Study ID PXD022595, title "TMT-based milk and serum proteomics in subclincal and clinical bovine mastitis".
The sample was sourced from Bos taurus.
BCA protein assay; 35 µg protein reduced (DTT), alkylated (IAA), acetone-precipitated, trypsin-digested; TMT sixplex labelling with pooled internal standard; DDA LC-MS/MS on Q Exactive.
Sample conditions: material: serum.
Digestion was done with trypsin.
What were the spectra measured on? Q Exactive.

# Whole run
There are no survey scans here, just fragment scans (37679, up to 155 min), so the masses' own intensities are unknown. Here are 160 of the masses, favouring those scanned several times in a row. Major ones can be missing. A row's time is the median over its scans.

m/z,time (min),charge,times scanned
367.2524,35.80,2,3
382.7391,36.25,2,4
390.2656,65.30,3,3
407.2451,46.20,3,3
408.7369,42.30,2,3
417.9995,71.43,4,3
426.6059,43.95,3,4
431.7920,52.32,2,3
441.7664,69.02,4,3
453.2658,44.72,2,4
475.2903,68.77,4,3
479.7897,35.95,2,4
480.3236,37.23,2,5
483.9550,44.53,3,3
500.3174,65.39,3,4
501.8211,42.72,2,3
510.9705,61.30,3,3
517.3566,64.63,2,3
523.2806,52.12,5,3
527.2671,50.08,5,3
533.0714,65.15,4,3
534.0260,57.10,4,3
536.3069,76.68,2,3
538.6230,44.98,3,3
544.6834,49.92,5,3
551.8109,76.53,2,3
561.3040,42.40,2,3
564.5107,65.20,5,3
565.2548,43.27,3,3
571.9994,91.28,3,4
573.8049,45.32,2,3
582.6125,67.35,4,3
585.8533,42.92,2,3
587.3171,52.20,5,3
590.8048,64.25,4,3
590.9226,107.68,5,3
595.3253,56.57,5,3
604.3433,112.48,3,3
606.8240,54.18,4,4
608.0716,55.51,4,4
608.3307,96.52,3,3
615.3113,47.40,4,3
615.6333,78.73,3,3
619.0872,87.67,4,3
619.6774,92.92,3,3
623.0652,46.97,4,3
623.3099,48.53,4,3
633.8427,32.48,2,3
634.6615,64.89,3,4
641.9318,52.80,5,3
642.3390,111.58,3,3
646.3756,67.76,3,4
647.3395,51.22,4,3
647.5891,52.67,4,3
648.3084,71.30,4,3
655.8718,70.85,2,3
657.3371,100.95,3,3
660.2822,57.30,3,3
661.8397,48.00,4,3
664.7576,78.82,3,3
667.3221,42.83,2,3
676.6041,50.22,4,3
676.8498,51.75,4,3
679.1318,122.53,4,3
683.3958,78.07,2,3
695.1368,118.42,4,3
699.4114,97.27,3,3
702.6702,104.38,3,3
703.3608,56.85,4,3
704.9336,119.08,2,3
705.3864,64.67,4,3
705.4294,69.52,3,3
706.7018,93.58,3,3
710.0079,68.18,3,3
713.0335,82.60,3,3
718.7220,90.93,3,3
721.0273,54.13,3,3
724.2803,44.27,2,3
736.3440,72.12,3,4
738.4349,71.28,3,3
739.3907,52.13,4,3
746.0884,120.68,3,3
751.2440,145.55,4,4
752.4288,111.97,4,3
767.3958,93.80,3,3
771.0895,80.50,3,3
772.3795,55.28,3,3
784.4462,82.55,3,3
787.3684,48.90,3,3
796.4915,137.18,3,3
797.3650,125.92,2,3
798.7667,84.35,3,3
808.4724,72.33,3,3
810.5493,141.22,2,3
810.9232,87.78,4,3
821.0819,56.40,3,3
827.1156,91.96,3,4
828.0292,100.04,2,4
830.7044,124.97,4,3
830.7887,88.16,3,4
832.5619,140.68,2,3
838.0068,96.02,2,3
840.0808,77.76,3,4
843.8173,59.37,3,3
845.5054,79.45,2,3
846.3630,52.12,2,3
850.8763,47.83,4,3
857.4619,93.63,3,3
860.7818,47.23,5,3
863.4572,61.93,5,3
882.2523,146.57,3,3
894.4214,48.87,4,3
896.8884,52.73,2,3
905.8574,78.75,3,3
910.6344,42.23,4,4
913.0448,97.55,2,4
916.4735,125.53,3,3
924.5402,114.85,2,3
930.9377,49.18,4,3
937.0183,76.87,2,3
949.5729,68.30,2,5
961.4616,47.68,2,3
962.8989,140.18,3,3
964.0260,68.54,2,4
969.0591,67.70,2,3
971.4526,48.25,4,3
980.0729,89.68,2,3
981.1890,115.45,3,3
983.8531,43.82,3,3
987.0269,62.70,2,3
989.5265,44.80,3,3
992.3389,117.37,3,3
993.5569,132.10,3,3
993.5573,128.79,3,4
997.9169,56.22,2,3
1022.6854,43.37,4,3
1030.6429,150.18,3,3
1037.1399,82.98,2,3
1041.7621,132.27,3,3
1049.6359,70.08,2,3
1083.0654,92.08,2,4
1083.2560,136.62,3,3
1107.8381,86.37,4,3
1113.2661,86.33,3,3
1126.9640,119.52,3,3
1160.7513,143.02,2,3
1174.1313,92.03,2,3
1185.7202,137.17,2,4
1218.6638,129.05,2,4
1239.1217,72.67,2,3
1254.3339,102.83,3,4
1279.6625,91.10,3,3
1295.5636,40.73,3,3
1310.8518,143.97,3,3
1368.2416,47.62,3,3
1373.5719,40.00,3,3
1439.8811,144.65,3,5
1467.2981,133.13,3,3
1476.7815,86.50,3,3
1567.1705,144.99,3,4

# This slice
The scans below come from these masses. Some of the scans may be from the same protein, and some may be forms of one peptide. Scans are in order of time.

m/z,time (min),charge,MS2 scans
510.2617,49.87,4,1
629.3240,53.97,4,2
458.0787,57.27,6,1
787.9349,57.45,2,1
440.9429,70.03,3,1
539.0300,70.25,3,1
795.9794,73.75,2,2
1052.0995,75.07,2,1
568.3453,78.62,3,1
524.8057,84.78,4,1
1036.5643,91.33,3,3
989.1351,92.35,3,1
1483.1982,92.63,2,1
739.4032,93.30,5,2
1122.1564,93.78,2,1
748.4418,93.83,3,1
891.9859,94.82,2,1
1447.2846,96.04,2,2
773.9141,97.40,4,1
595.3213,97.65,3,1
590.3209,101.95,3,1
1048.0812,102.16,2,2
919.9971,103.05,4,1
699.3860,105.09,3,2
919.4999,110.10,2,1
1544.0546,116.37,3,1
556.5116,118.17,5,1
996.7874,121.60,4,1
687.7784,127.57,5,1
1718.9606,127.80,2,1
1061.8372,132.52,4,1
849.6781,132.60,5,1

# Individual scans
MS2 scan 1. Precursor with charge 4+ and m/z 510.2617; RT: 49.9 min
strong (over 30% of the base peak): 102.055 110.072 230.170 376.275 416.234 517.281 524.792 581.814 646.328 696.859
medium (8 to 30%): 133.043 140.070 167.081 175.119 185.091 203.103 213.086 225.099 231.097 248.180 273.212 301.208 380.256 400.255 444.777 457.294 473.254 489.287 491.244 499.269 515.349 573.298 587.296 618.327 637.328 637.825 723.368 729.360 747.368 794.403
Marked peaks: 376.275 y1 | 380.256 y4++ | 444.777 y5++ | 524.792 y6++ | 581.814 y7++ | 696.859 y9++ | 301.208 b1 | 416.234 b2 | 517.281 b3 | 646.328 b4 | 747.368 b5 | 515.349 y2-NH3 | 573.298 y7-NH3++ | 637.328 y8-H2O++ | 637.825 y8-NH3++ | 499.269 b3-H2O | 729.360 b5-H2O | 273.212 a1 | 489.287 a3 | 618.327 a4 | 203.103 TE-CO internal | 213.086 TE-H2O internal | 231.097 TE internal | 102.055 imm E | 133.043 imm C(cam) | 230.170 whole tag
Call: (tmt)-ADTETENC(cam)ENIRK(tmt) (confidence 0.99)
From: Mannose-binding protein C (MBL, O02659)

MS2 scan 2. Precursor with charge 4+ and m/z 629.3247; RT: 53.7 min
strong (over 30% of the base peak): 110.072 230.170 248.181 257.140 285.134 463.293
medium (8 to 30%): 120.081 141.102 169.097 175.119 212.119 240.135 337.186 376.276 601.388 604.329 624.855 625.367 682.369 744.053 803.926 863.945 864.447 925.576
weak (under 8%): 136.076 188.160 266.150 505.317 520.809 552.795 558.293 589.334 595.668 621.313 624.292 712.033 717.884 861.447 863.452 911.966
Marked peaks: 376.276 y1 | 601.388 y4 | 925.576 y7 | 463.293 y7++ | 520.809 y8++ | 589.334 y9++ | 624.855 y10++ | 682.369 y11++ | 717.884 y12++ | 803.926 y14++ | 861.447 y15++ | 911.966 y16++ | 744.053 y21+++ | 558.293 y21++++ | 285.134 b2 | 621.313 b6 | 257.140 a2 | 141.102 PA-CO internal | 169.097 PA internal | 240.135 PAA internal | 266.150 PPA internal | 337.186 PPAA internal | 110.072 imm H | 120.081 imm F | 230.170 whole tag
Call: HFPPAAATDTAADAHDPARPGAK(tmt) (confidence 0.99)
From: Alpha-2-macroglobulin (A2M, Q7SIH1)

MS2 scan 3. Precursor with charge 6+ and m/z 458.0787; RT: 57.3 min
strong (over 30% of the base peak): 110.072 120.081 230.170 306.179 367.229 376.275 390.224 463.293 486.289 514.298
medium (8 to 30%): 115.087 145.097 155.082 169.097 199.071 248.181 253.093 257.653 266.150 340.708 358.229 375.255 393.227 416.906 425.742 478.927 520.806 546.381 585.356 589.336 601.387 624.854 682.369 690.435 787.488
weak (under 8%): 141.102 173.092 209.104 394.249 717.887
Compared with scan 2, this peptide measures about 229.16 Da heavier. The peaks in common include that scan's y1, y4, y7++, y8++, y9++, y10++, y11++ and y12++. Moved by the same mass: scan 2's b2 to 514.298.
Marked peaks: 376.275 y1 | 601.387 y4 | 463.293 y7++ | 520.806 y8++ | 589.336 y9++ | 393.227 y9+++ | 624.854 y10++ | 416.906 y10+++ | 682.369 y11++ | 717.887 y12++ | 478.927 y12+++ | 367.229 b1 | 514.298 b2 | 257.653 b2++ | 306.179 b3++ | 390.224 b5++ | 425.742 b6++ | 141.102 PA-CO internal | 145.097 AT-CO internal | 155.082 PG internal | 169.097 PA internal | 173.092 AT internal | 209.104 AH internal | 253.093 HD internal | 266.150 PPA internal | 110.072 imm H | 120.081 imm F | 230.170 whole tag
Call: (tmt)-HFPPAAATDTAADAHDPARPGAK(tmt) (confidence 0.99)
From: Alpha-2-macroglobulin (A2M, Q7SIH1)

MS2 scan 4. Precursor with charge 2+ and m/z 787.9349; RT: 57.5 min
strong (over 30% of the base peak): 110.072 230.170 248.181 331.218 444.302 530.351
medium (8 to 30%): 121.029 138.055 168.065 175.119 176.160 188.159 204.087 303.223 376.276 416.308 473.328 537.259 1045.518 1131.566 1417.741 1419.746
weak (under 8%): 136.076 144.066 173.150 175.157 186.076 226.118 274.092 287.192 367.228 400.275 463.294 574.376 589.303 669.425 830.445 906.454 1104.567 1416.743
Marked peaks: 376.276 y1 | 473.328 y2 | 530.351 y3 | 906.454 y6 | 1131.566 y8 | 331.218 b1 | 444.302 b2 | 1045.518 b7 | 303.223 a1 | 416.308 a2 | 230.170 whole tag
Call: (tmt)-TLPQTC(cam)DGPK(tmt) (confidence 0.99)
From: Alpha-2-macroglobulin (A2M, Q7SIH1)

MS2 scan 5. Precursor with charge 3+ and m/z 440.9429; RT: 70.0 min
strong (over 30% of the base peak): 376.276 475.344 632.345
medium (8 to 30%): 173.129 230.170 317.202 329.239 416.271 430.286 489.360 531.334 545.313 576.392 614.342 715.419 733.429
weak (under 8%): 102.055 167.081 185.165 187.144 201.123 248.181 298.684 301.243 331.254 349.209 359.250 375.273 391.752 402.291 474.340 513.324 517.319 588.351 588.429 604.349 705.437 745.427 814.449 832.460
Marked peaks: 376.276 y1 | 489.360 y2 | 576.392 y3 | 329.239 b1 | 416.271 b2 | 545.313 b3 | 632.345 b4 | 745.427 b5 | 832.460 b6 | 359.250 y1-NH3 | 814.449 b6-H2O | 301.243 a1 | 517.319 a3 | 604.349 a4 | 173.129 SL-CO internal | 201.123 SL internal | 102.055 imm E | 230.170 whole tag
Call: (tmt)-VSESLSLK(tmt) (confidence 0.99)
From: Alpha-2-macroglobulin (A2M, Q7SIH1)

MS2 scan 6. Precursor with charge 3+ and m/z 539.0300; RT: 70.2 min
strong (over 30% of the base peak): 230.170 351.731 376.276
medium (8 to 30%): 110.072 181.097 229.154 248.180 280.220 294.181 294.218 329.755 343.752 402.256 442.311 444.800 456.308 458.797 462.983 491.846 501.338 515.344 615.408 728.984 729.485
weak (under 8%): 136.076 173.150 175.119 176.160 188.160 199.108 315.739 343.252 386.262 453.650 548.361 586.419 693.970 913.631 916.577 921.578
Marked peaks: 229.154 y2 | 586.419 y3 | 913.631 y6 | 294.218 b1++ | 351.731 b2++ | 402.256 b3++ | 458.797 b4++ | 515.344 b5++ | 693.970 b6++ | 230.170 whole tag
Call: (tmt)-K(tmt)DTIIK(tmt)PL (confidence 0.99)
From: Alpha-2-macroglobulin (A2M, Q7SIH1)

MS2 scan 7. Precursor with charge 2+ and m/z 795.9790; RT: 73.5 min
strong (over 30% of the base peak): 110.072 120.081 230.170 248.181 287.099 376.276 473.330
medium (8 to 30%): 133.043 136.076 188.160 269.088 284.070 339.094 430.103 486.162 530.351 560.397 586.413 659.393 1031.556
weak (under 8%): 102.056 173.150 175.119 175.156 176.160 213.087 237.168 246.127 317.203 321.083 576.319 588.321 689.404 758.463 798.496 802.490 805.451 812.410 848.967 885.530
Marked peaks: 376.276 y1 | 560.397 y3 | 317.203 b1 | 576.319 b4 | 689.404 b5 | 802.490 b6 | 1031.556 b8 | 885.530 y6-NH3 | 230.170 whole tag
Call: (tmt)-STGTLLNN(deam)AIK(tmt) (confidence 0.90) / (tmt)-STGTLLN(deam)NAIK(tmt) (confidence 0.05)
The fragments leave the site open.
From: Alpha-2-macroglobulin (A2M, Q7SIH1)

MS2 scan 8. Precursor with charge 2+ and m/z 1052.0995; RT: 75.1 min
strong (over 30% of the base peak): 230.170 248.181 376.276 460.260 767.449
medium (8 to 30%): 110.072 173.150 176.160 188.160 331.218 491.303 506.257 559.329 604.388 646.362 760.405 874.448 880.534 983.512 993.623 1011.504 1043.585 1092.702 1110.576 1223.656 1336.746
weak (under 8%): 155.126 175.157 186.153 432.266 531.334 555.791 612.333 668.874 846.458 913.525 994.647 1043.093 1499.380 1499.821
Marked peaks: 376.276 y1 | 491.303 y2 | 604.388 y3 | 767.449 y4 | 880.534 y5 | 993.623 y6 | 331.218 b1 | 460.260 b2 | 559.329 b3 | 646.362 b4 | 760.405 b5 | 874.448 b6 | 1011.504 b7 | 506.257 b7++ | 1110.576 b8 | 555.791 b8++ | 1223.656 b9 | 612.333 b9++ | 1336.746 b10 | 668.874 b10++ | 432.266 a2 | 531.334 a3 | 846.458 a6 | 983.512 a7 | 1043.093 precursor-H2O++ | 1043.585 precursor-NH3++ | 110.072 imm H | 230.170 whole tag
Call: (tmt)-TEVSNNHVLIYLDK(tmt) (confidence 0.99)
From: Alpha-2-macroglobulin (A2M, Q7SIH1)

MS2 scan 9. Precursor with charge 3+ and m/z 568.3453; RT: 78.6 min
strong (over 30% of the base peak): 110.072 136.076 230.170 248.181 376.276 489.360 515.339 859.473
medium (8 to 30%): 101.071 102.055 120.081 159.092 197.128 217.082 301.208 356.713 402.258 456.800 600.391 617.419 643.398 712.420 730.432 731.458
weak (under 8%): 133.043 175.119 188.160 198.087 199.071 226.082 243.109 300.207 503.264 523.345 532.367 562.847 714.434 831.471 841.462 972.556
Marked peaks: 376.276 y1 | 489.360 y2 | 617.419 y3 | 731.458 y4 | 301.208 b1 | 402.258 b2 | 515.339 b3 | 643.398 b4 | 730.432 b5 | 859.473 b6 | 972.556 b7 | 600.391 y3-NH3 | 714.434 y4-NH3 | 712.420 b5-H2O | 841.462 b6-H2O | 199.071 SE-H2O internal | 217.082 SE internal | 243.109 NQ internal | 101.071 imm Q | 102.055 imm E | 230.170 whole tag
Call: (tmt)-ATLQSELNQIK(tmt) (confidence 0.90)
From: Mannose-binding protein C (MBL, O02659)

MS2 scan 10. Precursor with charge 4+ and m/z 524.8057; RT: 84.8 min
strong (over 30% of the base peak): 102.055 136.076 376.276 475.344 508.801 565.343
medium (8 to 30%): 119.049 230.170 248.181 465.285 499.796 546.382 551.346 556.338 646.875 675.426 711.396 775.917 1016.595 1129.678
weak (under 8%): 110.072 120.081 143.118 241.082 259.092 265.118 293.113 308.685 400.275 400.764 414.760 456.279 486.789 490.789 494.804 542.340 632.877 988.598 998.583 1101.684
Marked peaks: 376.276 y1 | 475.344 y2 | 546.382 y3 | 675.426 y4 | 308.685 b3++ | 414.760 b5++ | 465.285 b6++ | 1016.595 b7 | 508.801 b7++ | 1129.678 b8 | 565.343 b8++ | 646.875 b9++ | 711.396 b10++ | 775.917 b11++ | 456.279 b6-H2O++ | 998.583 b7-H2O | 499.796 b7-H2O++ | 556.338 b8-H2O++ | 988.598 a7 | 1101.684 a8 | 241.082 EE-H2O internal | 259.092 EE internal | 265.118 YE-CO internal | 293.113 YE internal | 102.055 imm E | 136.076 imm Y | 230.170 whole tag
Call: (tmt)-RTEVLTSLYEEAVK(tmt) (confidence 0.99)
From: Alpha-2-macroglobulin (A2M, Q7SIH1)

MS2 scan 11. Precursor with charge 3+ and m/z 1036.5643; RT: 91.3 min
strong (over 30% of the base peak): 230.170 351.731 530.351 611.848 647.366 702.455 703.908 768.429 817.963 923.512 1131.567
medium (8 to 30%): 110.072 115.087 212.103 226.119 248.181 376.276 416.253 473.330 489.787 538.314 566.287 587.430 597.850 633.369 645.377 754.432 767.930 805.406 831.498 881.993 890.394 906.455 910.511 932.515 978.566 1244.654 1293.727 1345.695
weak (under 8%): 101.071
Against scan 4, the neutral mass is about 1532.82 Da heavier. Shared peaks include that scan's y1, y2, y3, y6 and y8.
Marked peaks: 376.276 y1 | 473.330 y2 | 530.351 y3 | 645.377 y4 | 805.406 y5 | 906.455 y6 | 1131.567 y8 | 566.287 y8++ | 1244.654 y9 | 1345.695 y10 | 587.430 b1 | 702.455 b2 | 351.731 b2++ | 831.498 b3 | 416.253 b3++ | 978.566 b4 | 489.787 b4++ | 538.314 b5++ | 611.848 b6++ | 1293.727 b7 | 647.366 b7++ | 703.908 b8++ | 768.429 b9++ | 817.963 b10++ | 881.993 b11++ | 932.515 b12++ | 923.512 b12-H2O++ | 226.119 PQ internal | 101.071 imm Q | 230.170 whole tag
Call: (tmt)-K(tmt)DEFPFALEVQTLPQTC(cam)DGPK(tmt) (confidence 0.99)
From: Alpha-2-macroglobulin (A2M, Q7SIH1)

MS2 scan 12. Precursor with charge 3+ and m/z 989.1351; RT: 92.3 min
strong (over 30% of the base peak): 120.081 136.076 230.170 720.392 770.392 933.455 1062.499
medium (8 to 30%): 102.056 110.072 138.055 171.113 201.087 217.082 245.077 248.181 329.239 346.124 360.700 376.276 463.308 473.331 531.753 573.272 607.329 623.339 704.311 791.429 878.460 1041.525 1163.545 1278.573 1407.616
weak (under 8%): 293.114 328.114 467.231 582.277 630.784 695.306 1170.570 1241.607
Marked peaks: 376.276 y1 | 463.308 y2 | 623.339 y3 | 720.392 y4 | 360.700 y4++ | 791.429 y5 | 878.460 y6 | 1041.525 y7 | 1170.570 y8 | 1241.607 y9 | 329.239 b1 | 607.329 b3 | 770.392 b4 | 933.455 b5 | 1062.499 b6 | 1163.545 b7 | 1278.573 b8 | 1407.616 b9 | 171.113 AV internal | 201.087 AE internal | 217.082 TD internal | 245.077 DE internal | 293.114 YE internal | 328.114 ETD-H2O internal | 346.124 ETD internal | 102.056 imm E | 120.081 imm F | 136.076 imm Y | 230.170 whole tag
Call: (tmt)-VYDYYETDEFAVAEYSAPC(cam)SK(tmt) (confidence 0.99)
From: Alpha-2-macroglobulin (A2M, Q7SIH1)

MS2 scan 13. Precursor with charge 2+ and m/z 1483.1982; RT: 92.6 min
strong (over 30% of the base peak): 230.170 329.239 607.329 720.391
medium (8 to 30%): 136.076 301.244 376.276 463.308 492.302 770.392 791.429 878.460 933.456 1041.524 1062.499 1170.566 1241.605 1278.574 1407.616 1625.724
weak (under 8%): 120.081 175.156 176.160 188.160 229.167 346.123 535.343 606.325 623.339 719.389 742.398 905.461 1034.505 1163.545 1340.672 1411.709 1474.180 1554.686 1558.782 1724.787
Same neutral mass as scan 12, at another charge and at about the same time. The peaks in common include that scan's y2, y3, y4, y5, y6, y7, y8 and y9.
Marked peaks: 376.276 y1 | 463.308 y2 | 623.339 y3 | 720.391 y4 | 791.429 y5 | 878.460 y6 | 1041.524 y7 | 1170.566 y8 | 1241.605 y9 | 1340.672 y10 | 1411.709 y11 | 1558.782 y12 | 329.239 b1 | 492.302 b2 | 607.329 b3 | 770.392 b4 | 933.456 b5 | 1062.499 b6 | 1163.545 b7 | 1278.574 b8 | 1407.616 b9 | 1554.686 b10 | 1625.724 b11 | 1724.787 b12 | 301.244 a1 | 742.398 a4 | 905.461 a5 | 1034.505 a6 | 1474.180 precursor-H2O++ | 346.123 ETD internal | 120.081 imm F | 136.076 imm Y | 230.170 whole tag
Call: (tmt)-VYDYYETDEFAVAEYSAPC(cam)SK(tmt) (confidence 0.99)
From: Alpha-2-macroglobulin (A2M, Q7SIH1)

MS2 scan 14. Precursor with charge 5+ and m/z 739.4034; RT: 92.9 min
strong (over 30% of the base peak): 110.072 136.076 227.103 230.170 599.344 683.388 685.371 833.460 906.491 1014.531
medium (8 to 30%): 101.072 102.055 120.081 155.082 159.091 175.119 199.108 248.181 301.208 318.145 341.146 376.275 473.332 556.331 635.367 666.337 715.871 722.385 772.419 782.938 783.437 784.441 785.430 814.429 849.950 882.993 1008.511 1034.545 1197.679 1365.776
Marked peaks: 175.119 y1 | 1197.679 y8 | 599.344 y8++ | 1365.776 y10 | 683.388 y10++ | 782.938 y12++ | 833.460 y13++ | 882.993 y14++ | 301.208 b1 | 556.331 b4 | 685.371 b5 | 784.441 b6 | 1014.531 b17++ | 199.108 PE-CO internal | 227.103 PE internal | 341.146 NPE internal | 101.072 imm Q | 102.055 imm E | 110.072 imm H | 136.076 imm Y | 230.170 whole tag | 783.437 y12++ M+1
Call: (tmt)-APSAEVEM(ox)TAYVILAHVTAQPAPNPEDLK(tmt)R (confidence 0.90)
From: Alpha-2-macroglobulin (A2M, Q7SIH1)

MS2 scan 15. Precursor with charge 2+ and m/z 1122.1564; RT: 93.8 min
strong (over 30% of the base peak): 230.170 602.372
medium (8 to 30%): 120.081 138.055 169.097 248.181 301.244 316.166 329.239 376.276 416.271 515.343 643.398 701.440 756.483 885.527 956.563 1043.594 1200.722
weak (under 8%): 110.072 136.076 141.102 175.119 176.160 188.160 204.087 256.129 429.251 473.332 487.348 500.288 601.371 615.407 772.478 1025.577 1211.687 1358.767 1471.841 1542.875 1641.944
Marked peaks: 376.276 y1 | 602.372 y3 | 701.440 y4 | 772.478 y5 | 1200.722 y9 | 329.239 b1 | 416.271 b2 | 515.343 b3 | 643.398 b4 | 756.483 b5 | 885.527 b6 | 956.563 b7 | 1043.594 b8 | 1211.687 b10 | 1471.841 b12 | 1542.875 b13 | 1641.944 b14 | 1025.577 b8-H2O | 301.244 a1 | 487.348 a3 | 615.407 a4 | 141.102 PA-CO internal | 169.097 PA internal | 256.129 ASP internal | 316.166 PAF internal | 429.251 PAFL internal | 500.288 PAFLA internal | 120.081 imm F | 230.170 whole tag
Call: (tmt)-VSVQLEASPAFLAVPEK(tmt) (confidence 0.99)
From: Alpha-2-macroglobulin (A2M, Q7SIH1)

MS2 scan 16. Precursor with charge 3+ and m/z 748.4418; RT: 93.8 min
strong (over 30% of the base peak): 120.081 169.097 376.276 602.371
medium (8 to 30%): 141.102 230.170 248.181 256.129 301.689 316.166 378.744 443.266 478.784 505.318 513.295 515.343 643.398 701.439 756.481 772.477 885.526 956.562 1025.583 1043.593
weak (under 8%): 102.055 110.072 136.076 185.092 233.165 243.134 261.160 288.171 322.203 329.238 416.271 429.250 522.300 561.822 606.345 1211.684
Same neutral mass as scan 15, in a different charge state and at about the same time. Recurring here: scan 15's b6, b7, b8, b10, y1, y3, y4 and y5.
Marked peaks: 376.276 y1 | 505.318 y2 | 602.371 y3 | 301.689 y3++ | 701.439 y4 | 772.477 y5 | 329.238 b1 | 416.271 b2 | 515.343 b3 | 643.398 b4 | 756.481 b5 | 885.526 b6 | 956.562 b7 | 1043.593 b8 | 1211.684 b10 | 1025.583 b8-H2O | 141.102 PA-CO internal | 169.097 PA internal | 185.092 SP internal | 233.165 FL-CO internal | 243.134 LE internal | 256.129 ASP internal | 261.160 FL internal | 316.166 PAF internal | 429.250 PAFL internal | 102.055 imm E | 120.081 imm F | 230.170 whole tag
Call: (tmt)-VSVQLEASPAFLAVPEK(tmt) (confidence 0.99)
From: Alpha-2-macroglobulin (A2M, Q7SIH1)

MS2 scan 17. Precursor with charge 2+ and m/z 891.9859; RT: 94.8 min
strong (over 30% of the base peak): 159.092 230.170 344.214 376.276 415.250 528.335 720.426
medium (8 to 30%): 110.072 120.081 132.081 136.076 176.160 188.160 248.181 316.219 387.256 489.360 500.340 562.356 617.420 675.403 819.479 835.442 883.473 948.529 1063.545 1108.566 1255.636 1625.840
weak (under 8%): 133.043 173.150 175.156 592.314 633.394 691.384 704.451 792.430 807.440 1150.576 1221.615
Marked peaks: 376.276 y1 | 562.356 y2 | 633.394 y3 | 720.426 y4 | 1108.566 y7 | 1255.636 y8 | 344.214 b1 | 415.250 b2 | 528.335 b3 | 675.403 b4 | 835.442 b5 | 1063.545 b7 | 1150.576 b8 | 1221.615 b9 | 316.219 a1 | 387.256 a2 | 500.340 a3 | 807.440 a5 | 883.473 precursor-NH3++ | 120.081 imm F | 133.043 imm C(cam) | 159.092 imm W | 230.170 whole tag
Call: (tmt)-NALFC(cam)LDSAWK(tmt) (confidence 0.99)
From: Alpha-2-macroglobulin (A2M, Q7SIH1)

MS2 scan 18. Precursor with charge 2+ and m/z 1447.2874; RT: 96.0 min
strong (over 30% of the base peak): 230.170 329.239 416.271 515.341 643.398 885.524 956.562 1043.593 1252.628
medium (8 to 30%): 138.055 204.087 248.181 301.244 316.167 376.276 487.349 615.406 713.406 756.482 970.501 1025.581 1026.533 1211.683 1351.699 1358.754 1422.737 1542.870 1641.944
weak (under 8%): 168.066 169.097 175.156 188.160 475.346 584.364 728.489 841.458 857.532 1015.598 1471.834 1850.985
Against scan 16, the neutral mass is about 650.26 Da heavier. Recurring here: scan 16's b2, b3, b4, b5, b6, b7, b8 and b10. Shifted by that mass: that scan's y1 to 1026.533 (y6 here), y3 to 1252.628 (y8 here), y4 to 1351.699 (y9 here), y5 to 1422.737 (y10 here).
Marked peaks: 1026.533 y6 | 1252.628 y8 | 1351.699 y9 | 1422.737 y10 | 1850.985 y14 | 329.239 b1 | 416.271 b2 | 515.341 b3 | 643.398 b4 | 756.482 b5 | 885.524 b6 | 956.562 b7 | 1043.593 b8 | 1211.683 b10 | 1358.754 b11 | 1471.834 b12 | 1542.870 b13 | 1641.944 b14 | 1025.581 b8-H2O | 301.244 a1 | 487.349 a3 | 615.406 a4 | 728.489 a5 | 857.532 a6 | 1015.598 a8 | 169.097 PA internal | 316.167 PAF internal | 584.364 PEK(tmt) internal | 713.406 PEK(tmt)E internal | 841.458 PEK(tmt)EQ internal | 970.501 PEK(tmt)EQE internal | 230.170 whole tag
Call: (tmt)-VSVQLEASPAFLAVPEK(tmt)EQETY (confidence 0.99)
From: Alpha-2-macroglobulin (A2M, Q7SIH1)

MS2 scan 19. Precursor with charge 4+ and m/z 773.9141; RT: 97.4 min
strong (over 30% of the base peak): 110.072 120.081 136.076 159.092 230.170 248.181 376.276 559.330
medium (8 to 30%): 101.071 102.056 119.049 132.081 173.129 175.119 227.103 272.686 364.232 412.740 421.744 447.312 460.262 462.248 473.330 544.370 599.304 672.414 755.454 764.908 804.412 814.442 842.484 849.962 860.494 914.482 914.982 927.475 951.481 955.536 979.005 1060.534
Marked peaks: 175.119 y1 | 462.248 y3 | 599.304 y4 | 927.475 y7 | 764.908 y10++ | 814.442 y11++ | 849.962 y12++ | 914.482 y13++ | 979.005 y14++ | 1060.534 y15++ | 460.262 b2 | 559.330 b3 | 672.414 b4 | 860.494 b6 | 755.454 b5-H2O | 842.484 b6-H2O | 102.056 imm E | 110.072 imm H | 136.076 imm Y | 159.092 imm W | 230.170 whole tag | 914.982 y13++ M+1
Call: (tmt)-TEVLTSLYEEAVK(tmt)EDNTIHWTR (confidence 0.99)
From: Alpha-2-macroglobulin (A2M, Q7SIH1)

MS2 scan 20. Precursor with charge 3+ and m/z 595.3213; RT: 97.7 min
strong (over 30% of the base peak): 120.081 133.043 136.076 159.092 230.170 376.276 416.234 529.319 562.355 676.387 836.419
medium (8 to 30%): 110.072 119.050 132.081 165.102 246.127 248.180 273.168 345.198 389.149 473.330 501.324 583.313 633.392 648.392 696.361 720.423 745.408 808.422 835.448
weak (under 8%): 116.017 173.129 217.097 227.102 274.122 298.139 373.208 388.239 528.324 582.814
Against scan 17, the neutral mass is about 0.98 Da heavier. Recurring here: scan 17's y1, y2, y3 and y4. Shifted by that mass: scan 17's b1 to 345.198, b2 to 416.234, b3 to 529.319, b4 to 676.387, b5 to 836.419.
Marked peaks: 376.276 y1 | 562.355 y2 | 633.392 y3 | 720.423 y4 | 835.448 y5 | 345.198 b1 | 416.234 b2 | 529.319 b3 | 676.387 b4 | 836.419 b5 | 273.168 y2-NH3++ | 388.239 a2 | 501.324 a3 | 648.392 a4 | 808.422 a5 | 246.127 C(cam)L-CO internal | 274.122 C(cam)L internal | 389.149 C(cam)LD internal | 120.081 imm F | 133.043 imm C(cam) | 159.092 imm W | 230.170 whole tag
Call: (tmt)-N(deam)ALFC(cam)LDSAWK(tmt) (confidence 0.99)
From: Alpha-2-macroglobulin (A2M, Q7SIH1)

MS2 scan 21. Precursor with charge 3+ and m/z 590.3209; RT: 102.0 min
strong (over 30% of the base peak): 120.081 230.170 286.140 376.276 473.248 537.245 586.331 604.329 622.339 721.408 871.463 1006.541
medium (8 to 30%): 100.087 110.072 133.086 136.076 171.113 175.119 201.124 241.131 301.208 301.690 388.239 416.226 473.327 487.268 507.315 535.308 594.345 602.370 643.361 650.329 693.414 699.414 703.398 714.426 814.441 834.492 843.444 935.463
Marked peaks: 175.119 y1 | 537.245 y5 | 650.329 y6 | 935.463 y9 | 301.208 b1 | 388.239 b2 | 535.308 b3 | 622.339 b4 | 721.408 b5 | 834.492 b6 | 1006.541 b8 | 416.226 y4-CH4SO | 473.248 y5-CH4SO | 586.331 y6-CH4SO | 699.414 y7-CH4SO | 814.441 y8-CH4SO | 871.463 y9-CH4SO | 604.329 b4-H2O | 703.398 b5-H2O | 507.315 a3 | 594.345 a4 | 693.414 a5 | 171.113 LG internal | 286.140 LGD internal | 120.081 imm F | 230.170 whole tag
Call: (tmt)-ASFSVLGDILGSAM(ox)R (confidence 0.99)
From: Alpha-2-macroglobulin (A2M, Q7SIH1)

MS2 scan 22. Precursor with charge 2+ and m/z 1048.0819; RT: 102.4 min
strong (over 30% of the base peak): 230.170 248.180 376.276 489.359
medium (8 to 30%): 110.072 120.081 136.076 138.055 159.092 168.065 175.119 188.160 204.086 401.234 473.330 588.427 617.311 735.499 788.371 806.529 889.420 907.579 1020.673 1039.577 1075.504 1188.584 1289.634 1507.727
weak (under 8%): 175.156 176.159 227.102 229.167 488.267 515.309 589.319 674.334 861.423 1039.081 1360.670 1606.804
Marked peaks: 376.276 y1 | 489.359 y2 | 588.427 y3 | 735.499 y4 | 806.529 y5 | 907.579 y6 | 1020.673 y7 | 401.234 b2 | 488.267 b3 | 617.311 b4 | 674.334 b5 | 788.371 b6 | 889.420 b7 | 1075.504 b8 | 1188.584 b9 | 1289.634 b10 | 1360.670 b11 | 1507.727 b12 | 1606.804 b13 | 861.423 a7 | 1039.081 precursor-H2O++ | 1039.577 precursor-NH3++ | 120.081 imm F | 159.092 imm W | 230.170 whole tag
Call: (tmt)-GNSEGNTWLTAFVLK(tmt) (confidence 0.99)
From: Alpha-2-macroglobulin (A2M, Q7SIH1)

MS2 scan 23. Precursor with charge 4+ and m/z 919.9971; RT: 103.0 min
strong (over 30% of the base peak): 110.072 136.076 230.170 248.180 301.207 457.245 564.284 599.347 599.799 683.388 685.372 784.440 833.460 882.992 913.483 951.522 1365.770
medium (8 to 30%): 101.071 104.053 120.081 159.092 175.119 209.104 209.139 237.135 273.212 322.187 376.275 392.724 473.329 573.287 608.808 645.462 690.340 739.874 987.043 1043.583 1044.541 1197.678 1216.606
Compared with scan 14, this peptide measures about 16.02 Da lighter. Recurring here: that scan's b6, y1, y8, y8++, y10, y10++, y13++ and y14++.
Marked peaks: 175.119 y1 | 645.462 y3 | 1197.678 y8 | 599.347 y8++ | 1365.770 y10 | 683.388 y10++ | 833.460 y13++ | 882.992 y14++ | 951.522 y15++ | 987.043 y16++ | 1043.583 y17++ | 301.207 b1 | 685.372 b5 | 784.440 b6 | 913.483 b7 | 1216.606 b10 | 273.212 a1 | 209.104 AH internal | 209.139 HV-CO internal | 237.135 HV internal | 322.187 LAH internal | 101.071 imm Q | 104.053 imm M | 110.072 imm H | 136.076 imm Y | 230.170 whole tag
Call: (tmt)-APSAEVEMTAYVILAHVTAQPAPNPEDLK(tmt)R (confidence 0.99)
From: Alpha-2-macroglobulin (A2M, Q7SIH1)

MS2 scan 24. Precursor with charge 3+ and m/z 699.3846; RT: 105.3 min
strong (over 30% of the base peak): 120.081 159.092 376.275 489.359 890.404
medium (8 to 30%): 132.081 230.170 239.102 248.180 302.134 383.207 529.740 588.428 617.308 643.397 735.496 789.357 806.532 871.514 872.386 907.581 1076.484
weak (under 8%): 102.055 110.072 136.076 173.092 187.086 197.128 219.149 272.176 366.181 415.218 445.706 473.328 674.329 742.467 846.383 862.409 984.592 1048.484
Relative to scan 22, the neutral mass is about 0.98 Da heavier. The peaks in common include that scan's b4, b5, y1, y2, y3, y4, y5 and y6. Shifted by that mass: that scan's b6 to 789.357, b7 to 890.404, b8 to 1076.484.
Marked peaks: 376.275 y1 | 489.359 y2 | 588.428 y3 | 735.496 y4 | 806.532 y5 | 907.581 y6 | 617.308 b4 | 674.329 b5 | 789.357 b6 | 890.404 b7 | 1076.484 b8 | 872.386 b7-H2O | 862.409 a7 | 1048.484 a8 | 173.092 TA internal | 102.055 imm E | 120.081 imm F | 159.092 imm W | 230.170 whole tag
Call: (tmt)-GNSEGN(deam)TWLTAFVLK(tmt) (confidence 0.99)
From: Alpha-2-macroglobulin (A2M, Q7SIH1)

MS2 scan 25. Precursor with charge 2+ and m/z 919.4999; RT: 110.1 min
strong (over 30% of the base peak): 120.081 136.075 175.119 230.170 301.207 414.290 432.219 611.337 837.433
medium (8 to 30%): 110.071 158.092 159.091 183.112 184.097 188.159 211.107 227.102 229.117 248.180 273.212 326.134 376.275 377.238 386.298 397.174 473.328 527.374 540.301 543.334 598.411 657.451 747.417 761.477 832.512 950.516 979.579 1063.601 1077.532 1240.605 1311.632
Marked peaks: 175.119 y1 | 432.219 y3 | 1077.532 y10 | 1240.605 y11 | 1311.632 y12 | 301.207 b1 | 414.290 b2 | 527.374 b3 | 598.411 b4 | 761.477 b5 | 832.512 b6 | 979.579 b7 | 158.092 y1-NH3 | 273.212 a1 | 386.298 a2 | 120.081 imm F | 136.075 imm Y | 230.170 whole tag
Call: (tmt)-ALLAYAFALAGN(deam)QER (confidence 0.95)
From: Alpha-2-macroglobulin (A2M, Q7SIH1)

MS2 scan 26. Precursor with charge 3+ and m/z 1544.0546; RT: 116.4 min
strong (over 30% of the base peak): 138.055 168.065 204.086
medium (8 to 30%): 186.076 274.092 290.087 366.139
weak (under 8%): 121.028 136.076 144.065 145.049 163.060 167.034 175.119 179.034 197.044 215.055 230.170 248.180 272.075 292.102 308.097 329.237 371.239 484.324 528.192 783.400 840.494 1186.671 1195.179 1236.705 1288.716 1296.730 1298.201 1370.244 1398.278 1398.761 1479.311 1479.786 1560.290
Marked peaks: 175.119 y1 | 371.239 y3 | 484.324 y4 | 840.494 y7 | 1288.716 y11 | 329.237 b1 | 138.055 ox HexNAc fragment | 144.065 ox HexNAc fragment | 168.065 ox HexNAc-2H2O | 186.076 ox HexNAc-H2O | 204.086 ox HexNAc | 366.139 ox HexHexNAc | 528.192 ox Hex2HexNAc | 1195.179 Y0++ | 1296.730 Y1++ | 230.170 whole tag
Call: (tmt)-VTNETLTLTFTVLQDIPVR with an N-glycan of about 2239 Da, composition not settled, taking the precursor as the M+2 isotope peak (confidence 0.90)
From: Alpha-2-macroglobulin (A2M, Q7SIH1)

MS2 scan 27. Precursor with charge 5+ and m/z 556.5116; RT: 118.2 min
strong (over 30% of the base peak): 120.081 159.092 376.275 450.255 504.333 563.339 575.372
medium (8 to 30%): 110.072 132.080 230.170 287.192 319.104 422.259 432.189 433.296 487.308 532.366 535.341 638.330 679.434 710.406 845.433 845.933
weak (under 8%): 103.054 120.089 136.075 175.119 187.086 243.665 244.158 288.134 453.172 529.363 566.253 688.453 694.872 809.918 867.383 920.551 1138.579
Marked peaks: 376.275 y1 | 504.333 y2 | 575.372 y3 | 688.453 y4 | 287.192 b1 | 450.255 b2 | 563.339 b3 | 710.406 b4 | 638.330 b9++ | 694.872 b10++ | 809.918 b12++ | 845.433 b13++ | 487.308 y2-NH3 | 244.158 y2-NH3++ | 422.259 a2 | 535.341 a3 | 288.134 TW internal | 453.172 DEAH internal | 110.072 imm H | 120.081 imm F | 136.075 imm Y | 159.092 imm W | 230.170 whole tag | 845.933 b13++ M+1
Call: (tmt)-GYIFIDEAHITEALTWLAQK(tmt) picked at isotope +1 (confidence 0.99)
From: Alpha-2-macroglobulin (A2M, Q7SIH1)

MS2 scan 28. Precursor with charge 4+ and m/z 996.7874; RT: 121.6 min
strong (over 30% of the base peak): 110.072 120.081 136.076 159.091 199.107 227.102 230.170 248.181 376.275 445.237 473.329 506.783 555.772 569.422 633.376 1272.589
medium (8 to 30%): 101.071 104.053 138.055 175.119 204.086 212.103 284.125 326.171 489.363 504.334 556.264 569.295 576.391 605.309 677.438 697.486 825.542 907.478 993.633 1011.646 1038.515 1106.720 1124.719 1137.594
Marked peaks: 376.275 y1 | 489.363 y2 | 576.391 y3 | 677.438 y4 | 569.422 b3 | 697.486 b4 | 825.542 b5 | 1011.646 b7 | 1124.719 b8 | 993.633 b7-H2O | 1106.720 b8-H2O | 284.125 PGE internal | 326.171 PEV internal | 101.071 imm Q | 104.053 imm M | 136.076 imm Y | 230.170 whole tag
Call: (tmt)-LLLQQVSLPEVPGEYSMSVTGEGC(cam)VYLQTSLK(tmt) (confidence 0.90)
From: Alpha-2-macroglobulin (A2M, Q7SIH1)

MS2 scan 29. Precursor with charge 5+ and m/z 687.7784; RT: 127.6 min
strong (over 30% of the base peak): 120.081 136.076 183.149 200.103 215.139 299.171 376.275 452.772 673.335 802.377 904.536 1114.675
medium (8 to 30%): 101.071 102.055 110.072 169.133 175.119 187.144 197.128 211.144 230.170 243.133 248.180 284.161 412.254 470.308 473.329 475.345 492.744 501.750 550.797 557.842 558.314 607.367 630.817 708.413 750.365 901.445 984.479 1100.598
Marked peaks: 175.119 y1 | 470.308 y4 | 607.367 y5 | 708.413 y6 | 904.536 y8 | 452.772 y8++ | 1114.675 y10 | 557.842 y10++ | 673.335 b5 | 802.377 b6 | 901.445 b7 | 984.479 b8-H2O | 169.133 PV-CO internal | 183.149 PL-CO internal | 187.144 TL-CO internal | 197.128 PV internal | 211.144 PL internal | 215.139 TL internal | 243.133 LE internal | 102.055 imm E | 110.072 imm H | 136.076 imm Y | 230.170 whole tag
Call: (tmt)-GGVDDEVTLSAYITIALLEMPLPVTHPVVR (confidence 0.90)
From: Alpha-2-macroglobulin (A2M, Q7SIH1)

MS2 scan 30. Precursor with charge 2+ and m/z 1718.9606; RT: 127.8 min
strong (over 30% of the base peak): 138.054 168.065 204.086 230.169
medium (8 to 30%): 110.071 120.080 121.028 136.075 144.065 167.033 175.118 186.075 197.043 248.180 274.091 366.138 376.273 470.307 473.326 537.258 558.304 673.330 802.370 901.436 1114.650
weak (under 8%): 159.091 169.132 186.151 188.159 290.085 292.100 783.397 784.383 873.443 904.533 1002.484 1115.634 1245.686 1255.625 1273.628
Marked peaks: 175.118 y1 | 470.307 y4 | 904.533 y8 | 1114.650 y10 | 1245.686 y11 | 558.304 b4 | 673.330 b5 | 802.370 b6 | 901.436 b7 | 1002.484 b8 | 1273.628 b11 | 1255.625 b11-H2O | 873.443 a7 | 110.071 imm H | 136.075 imm Y | 230.169 whole tag
Call: (tmt)-GGVDDEVTLSAYITIALLEMPLPVTHPVVR picked at isotope +2 (confidence 0.90)
From: Alpha-2-macroglobulin (A2M, Q7SIH1)

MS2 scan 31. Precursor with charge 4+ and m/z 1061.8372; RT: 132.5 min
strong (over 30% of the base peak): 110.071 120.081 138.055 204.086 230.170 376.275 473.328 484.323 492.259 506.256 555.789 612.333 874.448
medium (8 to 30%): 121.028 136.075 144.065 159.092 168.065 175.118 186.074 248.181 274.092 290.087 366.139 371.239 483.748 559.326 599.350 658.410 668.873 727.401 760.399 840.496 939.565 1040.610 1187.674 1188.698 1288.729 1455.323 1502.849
Relative to scan 8, this peptide measures about 2141.14 Da heavier. Shared peaks include that scan's b3, b5, b6, b7++, b8++, b9++ and b10++.
Marked peaks: 175.118 y1 | 371.239 y3 | 484.323 y4 | 599.350 y5 | 727.401 y6 | 840.496 y7 | 939.565 y8 | 1040.610 y9 | 1187.674 y10 | 1288.729 y11 | 1502.849 y13 | 559.326 b3 | 760.399 b5 | 874.448 b6 | 506.256 b7++ | 555.789 b8++ | 612.333 b9++ | 668.873 b10++ | 110.071 imm H | 120.081 imm F | 136.075 imm Y | 230.170 whole tag
Call: (tmt)-TEVSNNHVLIYLDK(tmt)VTNETLTLTFTVLQDIPVR (confidence 0.90)
From: Alpha-2-macroglobulin (A2M, Q7SIH1)

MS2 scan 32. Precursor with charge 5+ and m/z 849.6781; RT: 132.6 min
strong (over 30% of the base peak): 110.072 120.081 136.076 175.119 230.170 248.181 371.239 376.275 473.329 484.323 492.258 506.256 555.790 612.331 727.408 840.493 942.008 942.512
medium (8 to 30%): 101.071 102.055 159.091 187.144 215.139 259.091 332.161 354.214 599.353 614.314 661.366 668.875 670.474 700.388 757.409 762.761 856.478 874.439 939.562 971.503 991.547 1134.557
The same neutral mass as scan 31, at another charge and at about the same time. Shared peaks include that scan's b10++, y1, y3, y4, y5, y6, y7 and y8.
Marked peaks: 175.119 y1 | 371.239 y3 | 484.323 y4 | 599.353 y5 | 727.408 y6 | 840.493 y7 | 939.562 y8 | 874.439 b6 | 506.256 b7++ | 555.790 b8++ | 612.331 b9++ | 668.875 b10++ | 354.214 y3-NH3 | 187.144 TL-CO internal | 215.139 TL internal | 101.071 imm Q | 102.055 imm E | 110.072 imm H | 120.081 imm F | 136.076 imm Y | 230.170 whole tag
Call: (tmt)-TEVSNNHVLIYLDK(tmt)VTNETLTLTFTVLQDIPVR (confidence 0.90)
From: Alpha-2-macroglobulin (A2M, Q7SIH1)
Apparently also in the isolation window: (tmt)-EPMIGVNQELAYFYPELFR (3+, m/z 849.10): 661.366 y5 | 700.388 b4 | 757.409 b5 | 856.478 b6 | 971.503 y7 | 1134.557 y8

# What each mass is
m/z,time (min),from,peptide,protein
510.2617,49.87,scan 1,(tmt)-ADTETENC(cam)ENIRK(tmt),MBL
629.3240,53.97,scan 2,HFPPAAATDTAADAHDPARPGAK(tmt),A2M
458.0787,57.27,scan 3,(tmt)-HFPPAAATDTAADAHDPARPGAK(tmt),A2M
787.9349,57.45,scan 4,(tmt)-TLPQTC(cam)DGPK(tmt),A2M
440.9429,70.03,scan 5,(tmt)-VSESLSLK(tmt),A2M
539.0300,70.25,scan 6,(tmt)-K(tmt)DTIIK(tmt)PL,A2M
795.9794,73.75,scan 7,(tmt)-STGTLLNN(deam)AIK(tmt) (site uncertain),A2M
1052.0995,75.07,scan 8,(tmt)-TEVSNNHVLIYLDK(tmt),A2M
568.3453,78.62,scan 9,(tmt)-ATLQSELNQIK(tmt),MBL
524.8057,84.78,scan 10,(tmt)-RTEVLTSLYEEAVK(tmt),A2M
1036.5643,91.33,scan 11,(tmt)-K(tmt)DEFPFALEVQTLPQTC(cam)DGPK(tmt),A2M
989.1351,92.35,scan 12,(tmt)-VYDYYETDEFAVAEYSAPC(cam)SK(tmt),A2M
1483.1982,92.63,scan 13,(tmt)-VYDYYETDEFAVAEYSAPC(cam)SK(tmt),A2M
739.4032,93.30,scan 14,(tmt)-APSAEVEM(ox)TAYVILAHVTAQPAPNPEDLK(tmt)R,A2M
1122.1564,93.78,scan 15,(tmt)-VSVQLEASPAFLAVPEK(tmt),A2M
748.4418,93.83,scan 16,(tmt)-VSVQLEASPAFLAVPEK(tmt),A2M
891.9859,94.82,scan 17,(tmt)-NALFC(cam)LDSAWK(tmt),A2M
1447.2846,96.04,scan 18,(tmt)-VSVQLEASPAFLAVPEK(tmt)EQETY,A2M
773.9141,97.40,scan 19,(tmt)-TEVLTSLYEEAVK(tmt)EDNTIHWTR,A2M
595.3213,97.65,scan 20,(tmt)-N(deam)ALFC(cam)LDSAWK(tmt),A2M
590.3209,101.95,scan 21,(tmt)-ASFSVLGDILGSAM(ox)R,A2M
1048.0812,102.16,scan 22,(tmt)-GNSEGNTWLTAFVLK(tmt),A2M
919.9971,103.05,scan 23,(tmt)-APSAEVEMTAYVILAHVTAQPAPNPEDLK(tmt)R,A2M
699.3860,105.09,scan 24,(tmt)-GNSEGN(deam)TWLTAFVLK(tmt),A2M
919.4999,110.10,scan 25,(tmt)-ALLAYAFALAGN(deam)QER,A2M
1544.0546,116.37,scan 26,"(tmt)-VTNETLTLTFTVLQDIPVR carrying about 2239 Da of N-glycan of unsettled composition, taking the precursor as the M+2 isotope peak",A2M
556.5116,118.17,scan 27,(tmt)-GYIFIDEAHITEALTWLAQK(tmt) picked at isotope +1,A2M
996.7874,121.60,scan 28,(tmt)-LLLQQVSLPEVPGEYSMSVTGEGC(cam)VYLQTSLK(tmt),A2M
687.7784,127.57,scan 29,(tmt)-GGVDDEVTLSAYITIALLEMPLPVTHPVVR,A2M
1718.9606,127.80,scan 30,(tmt)-GGVDDEVTLSAYITIALLEMPLPVTHPVVR picked at isotope +2,A2M
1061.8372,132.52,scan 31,(tmt)-TEVSNNHVLIYLDK(tmt)VTNETLTLTFTVLQDIPVR,A2M
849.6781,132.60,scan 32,(tmt)-TEVSNNHVLIYLDK(tmt)VTNETLTLTFTVLQDIPVR,A2M

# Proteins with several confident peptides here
- Scans 1 and 9: 2 peptides of Mannose-binding protein C (MBL, O02659). These scans cover residues 20-32 and 114-124 of its 249 residues.
- Scans 2, 3, 4, 5, 6, 7, 8, 10, 11, 12, 13, 14, 15, 16, 17, 18, 19, 20, 21, 22, 23, 24, 25, 26, 27, 28, 29, 30, 31 and 32: 22 peptides of Alpha-2-macroglobulin (A2M, Q7SIH1). These scans cover residues 826-847, 897-904, 941-971, 983-997, 1070-1084, 1091-1110, 1119-1170, 1185-1222, 1238-1267, 1335-1366, 1373-1393, 1444-1476 and 1485-1505 of its 1510 residues.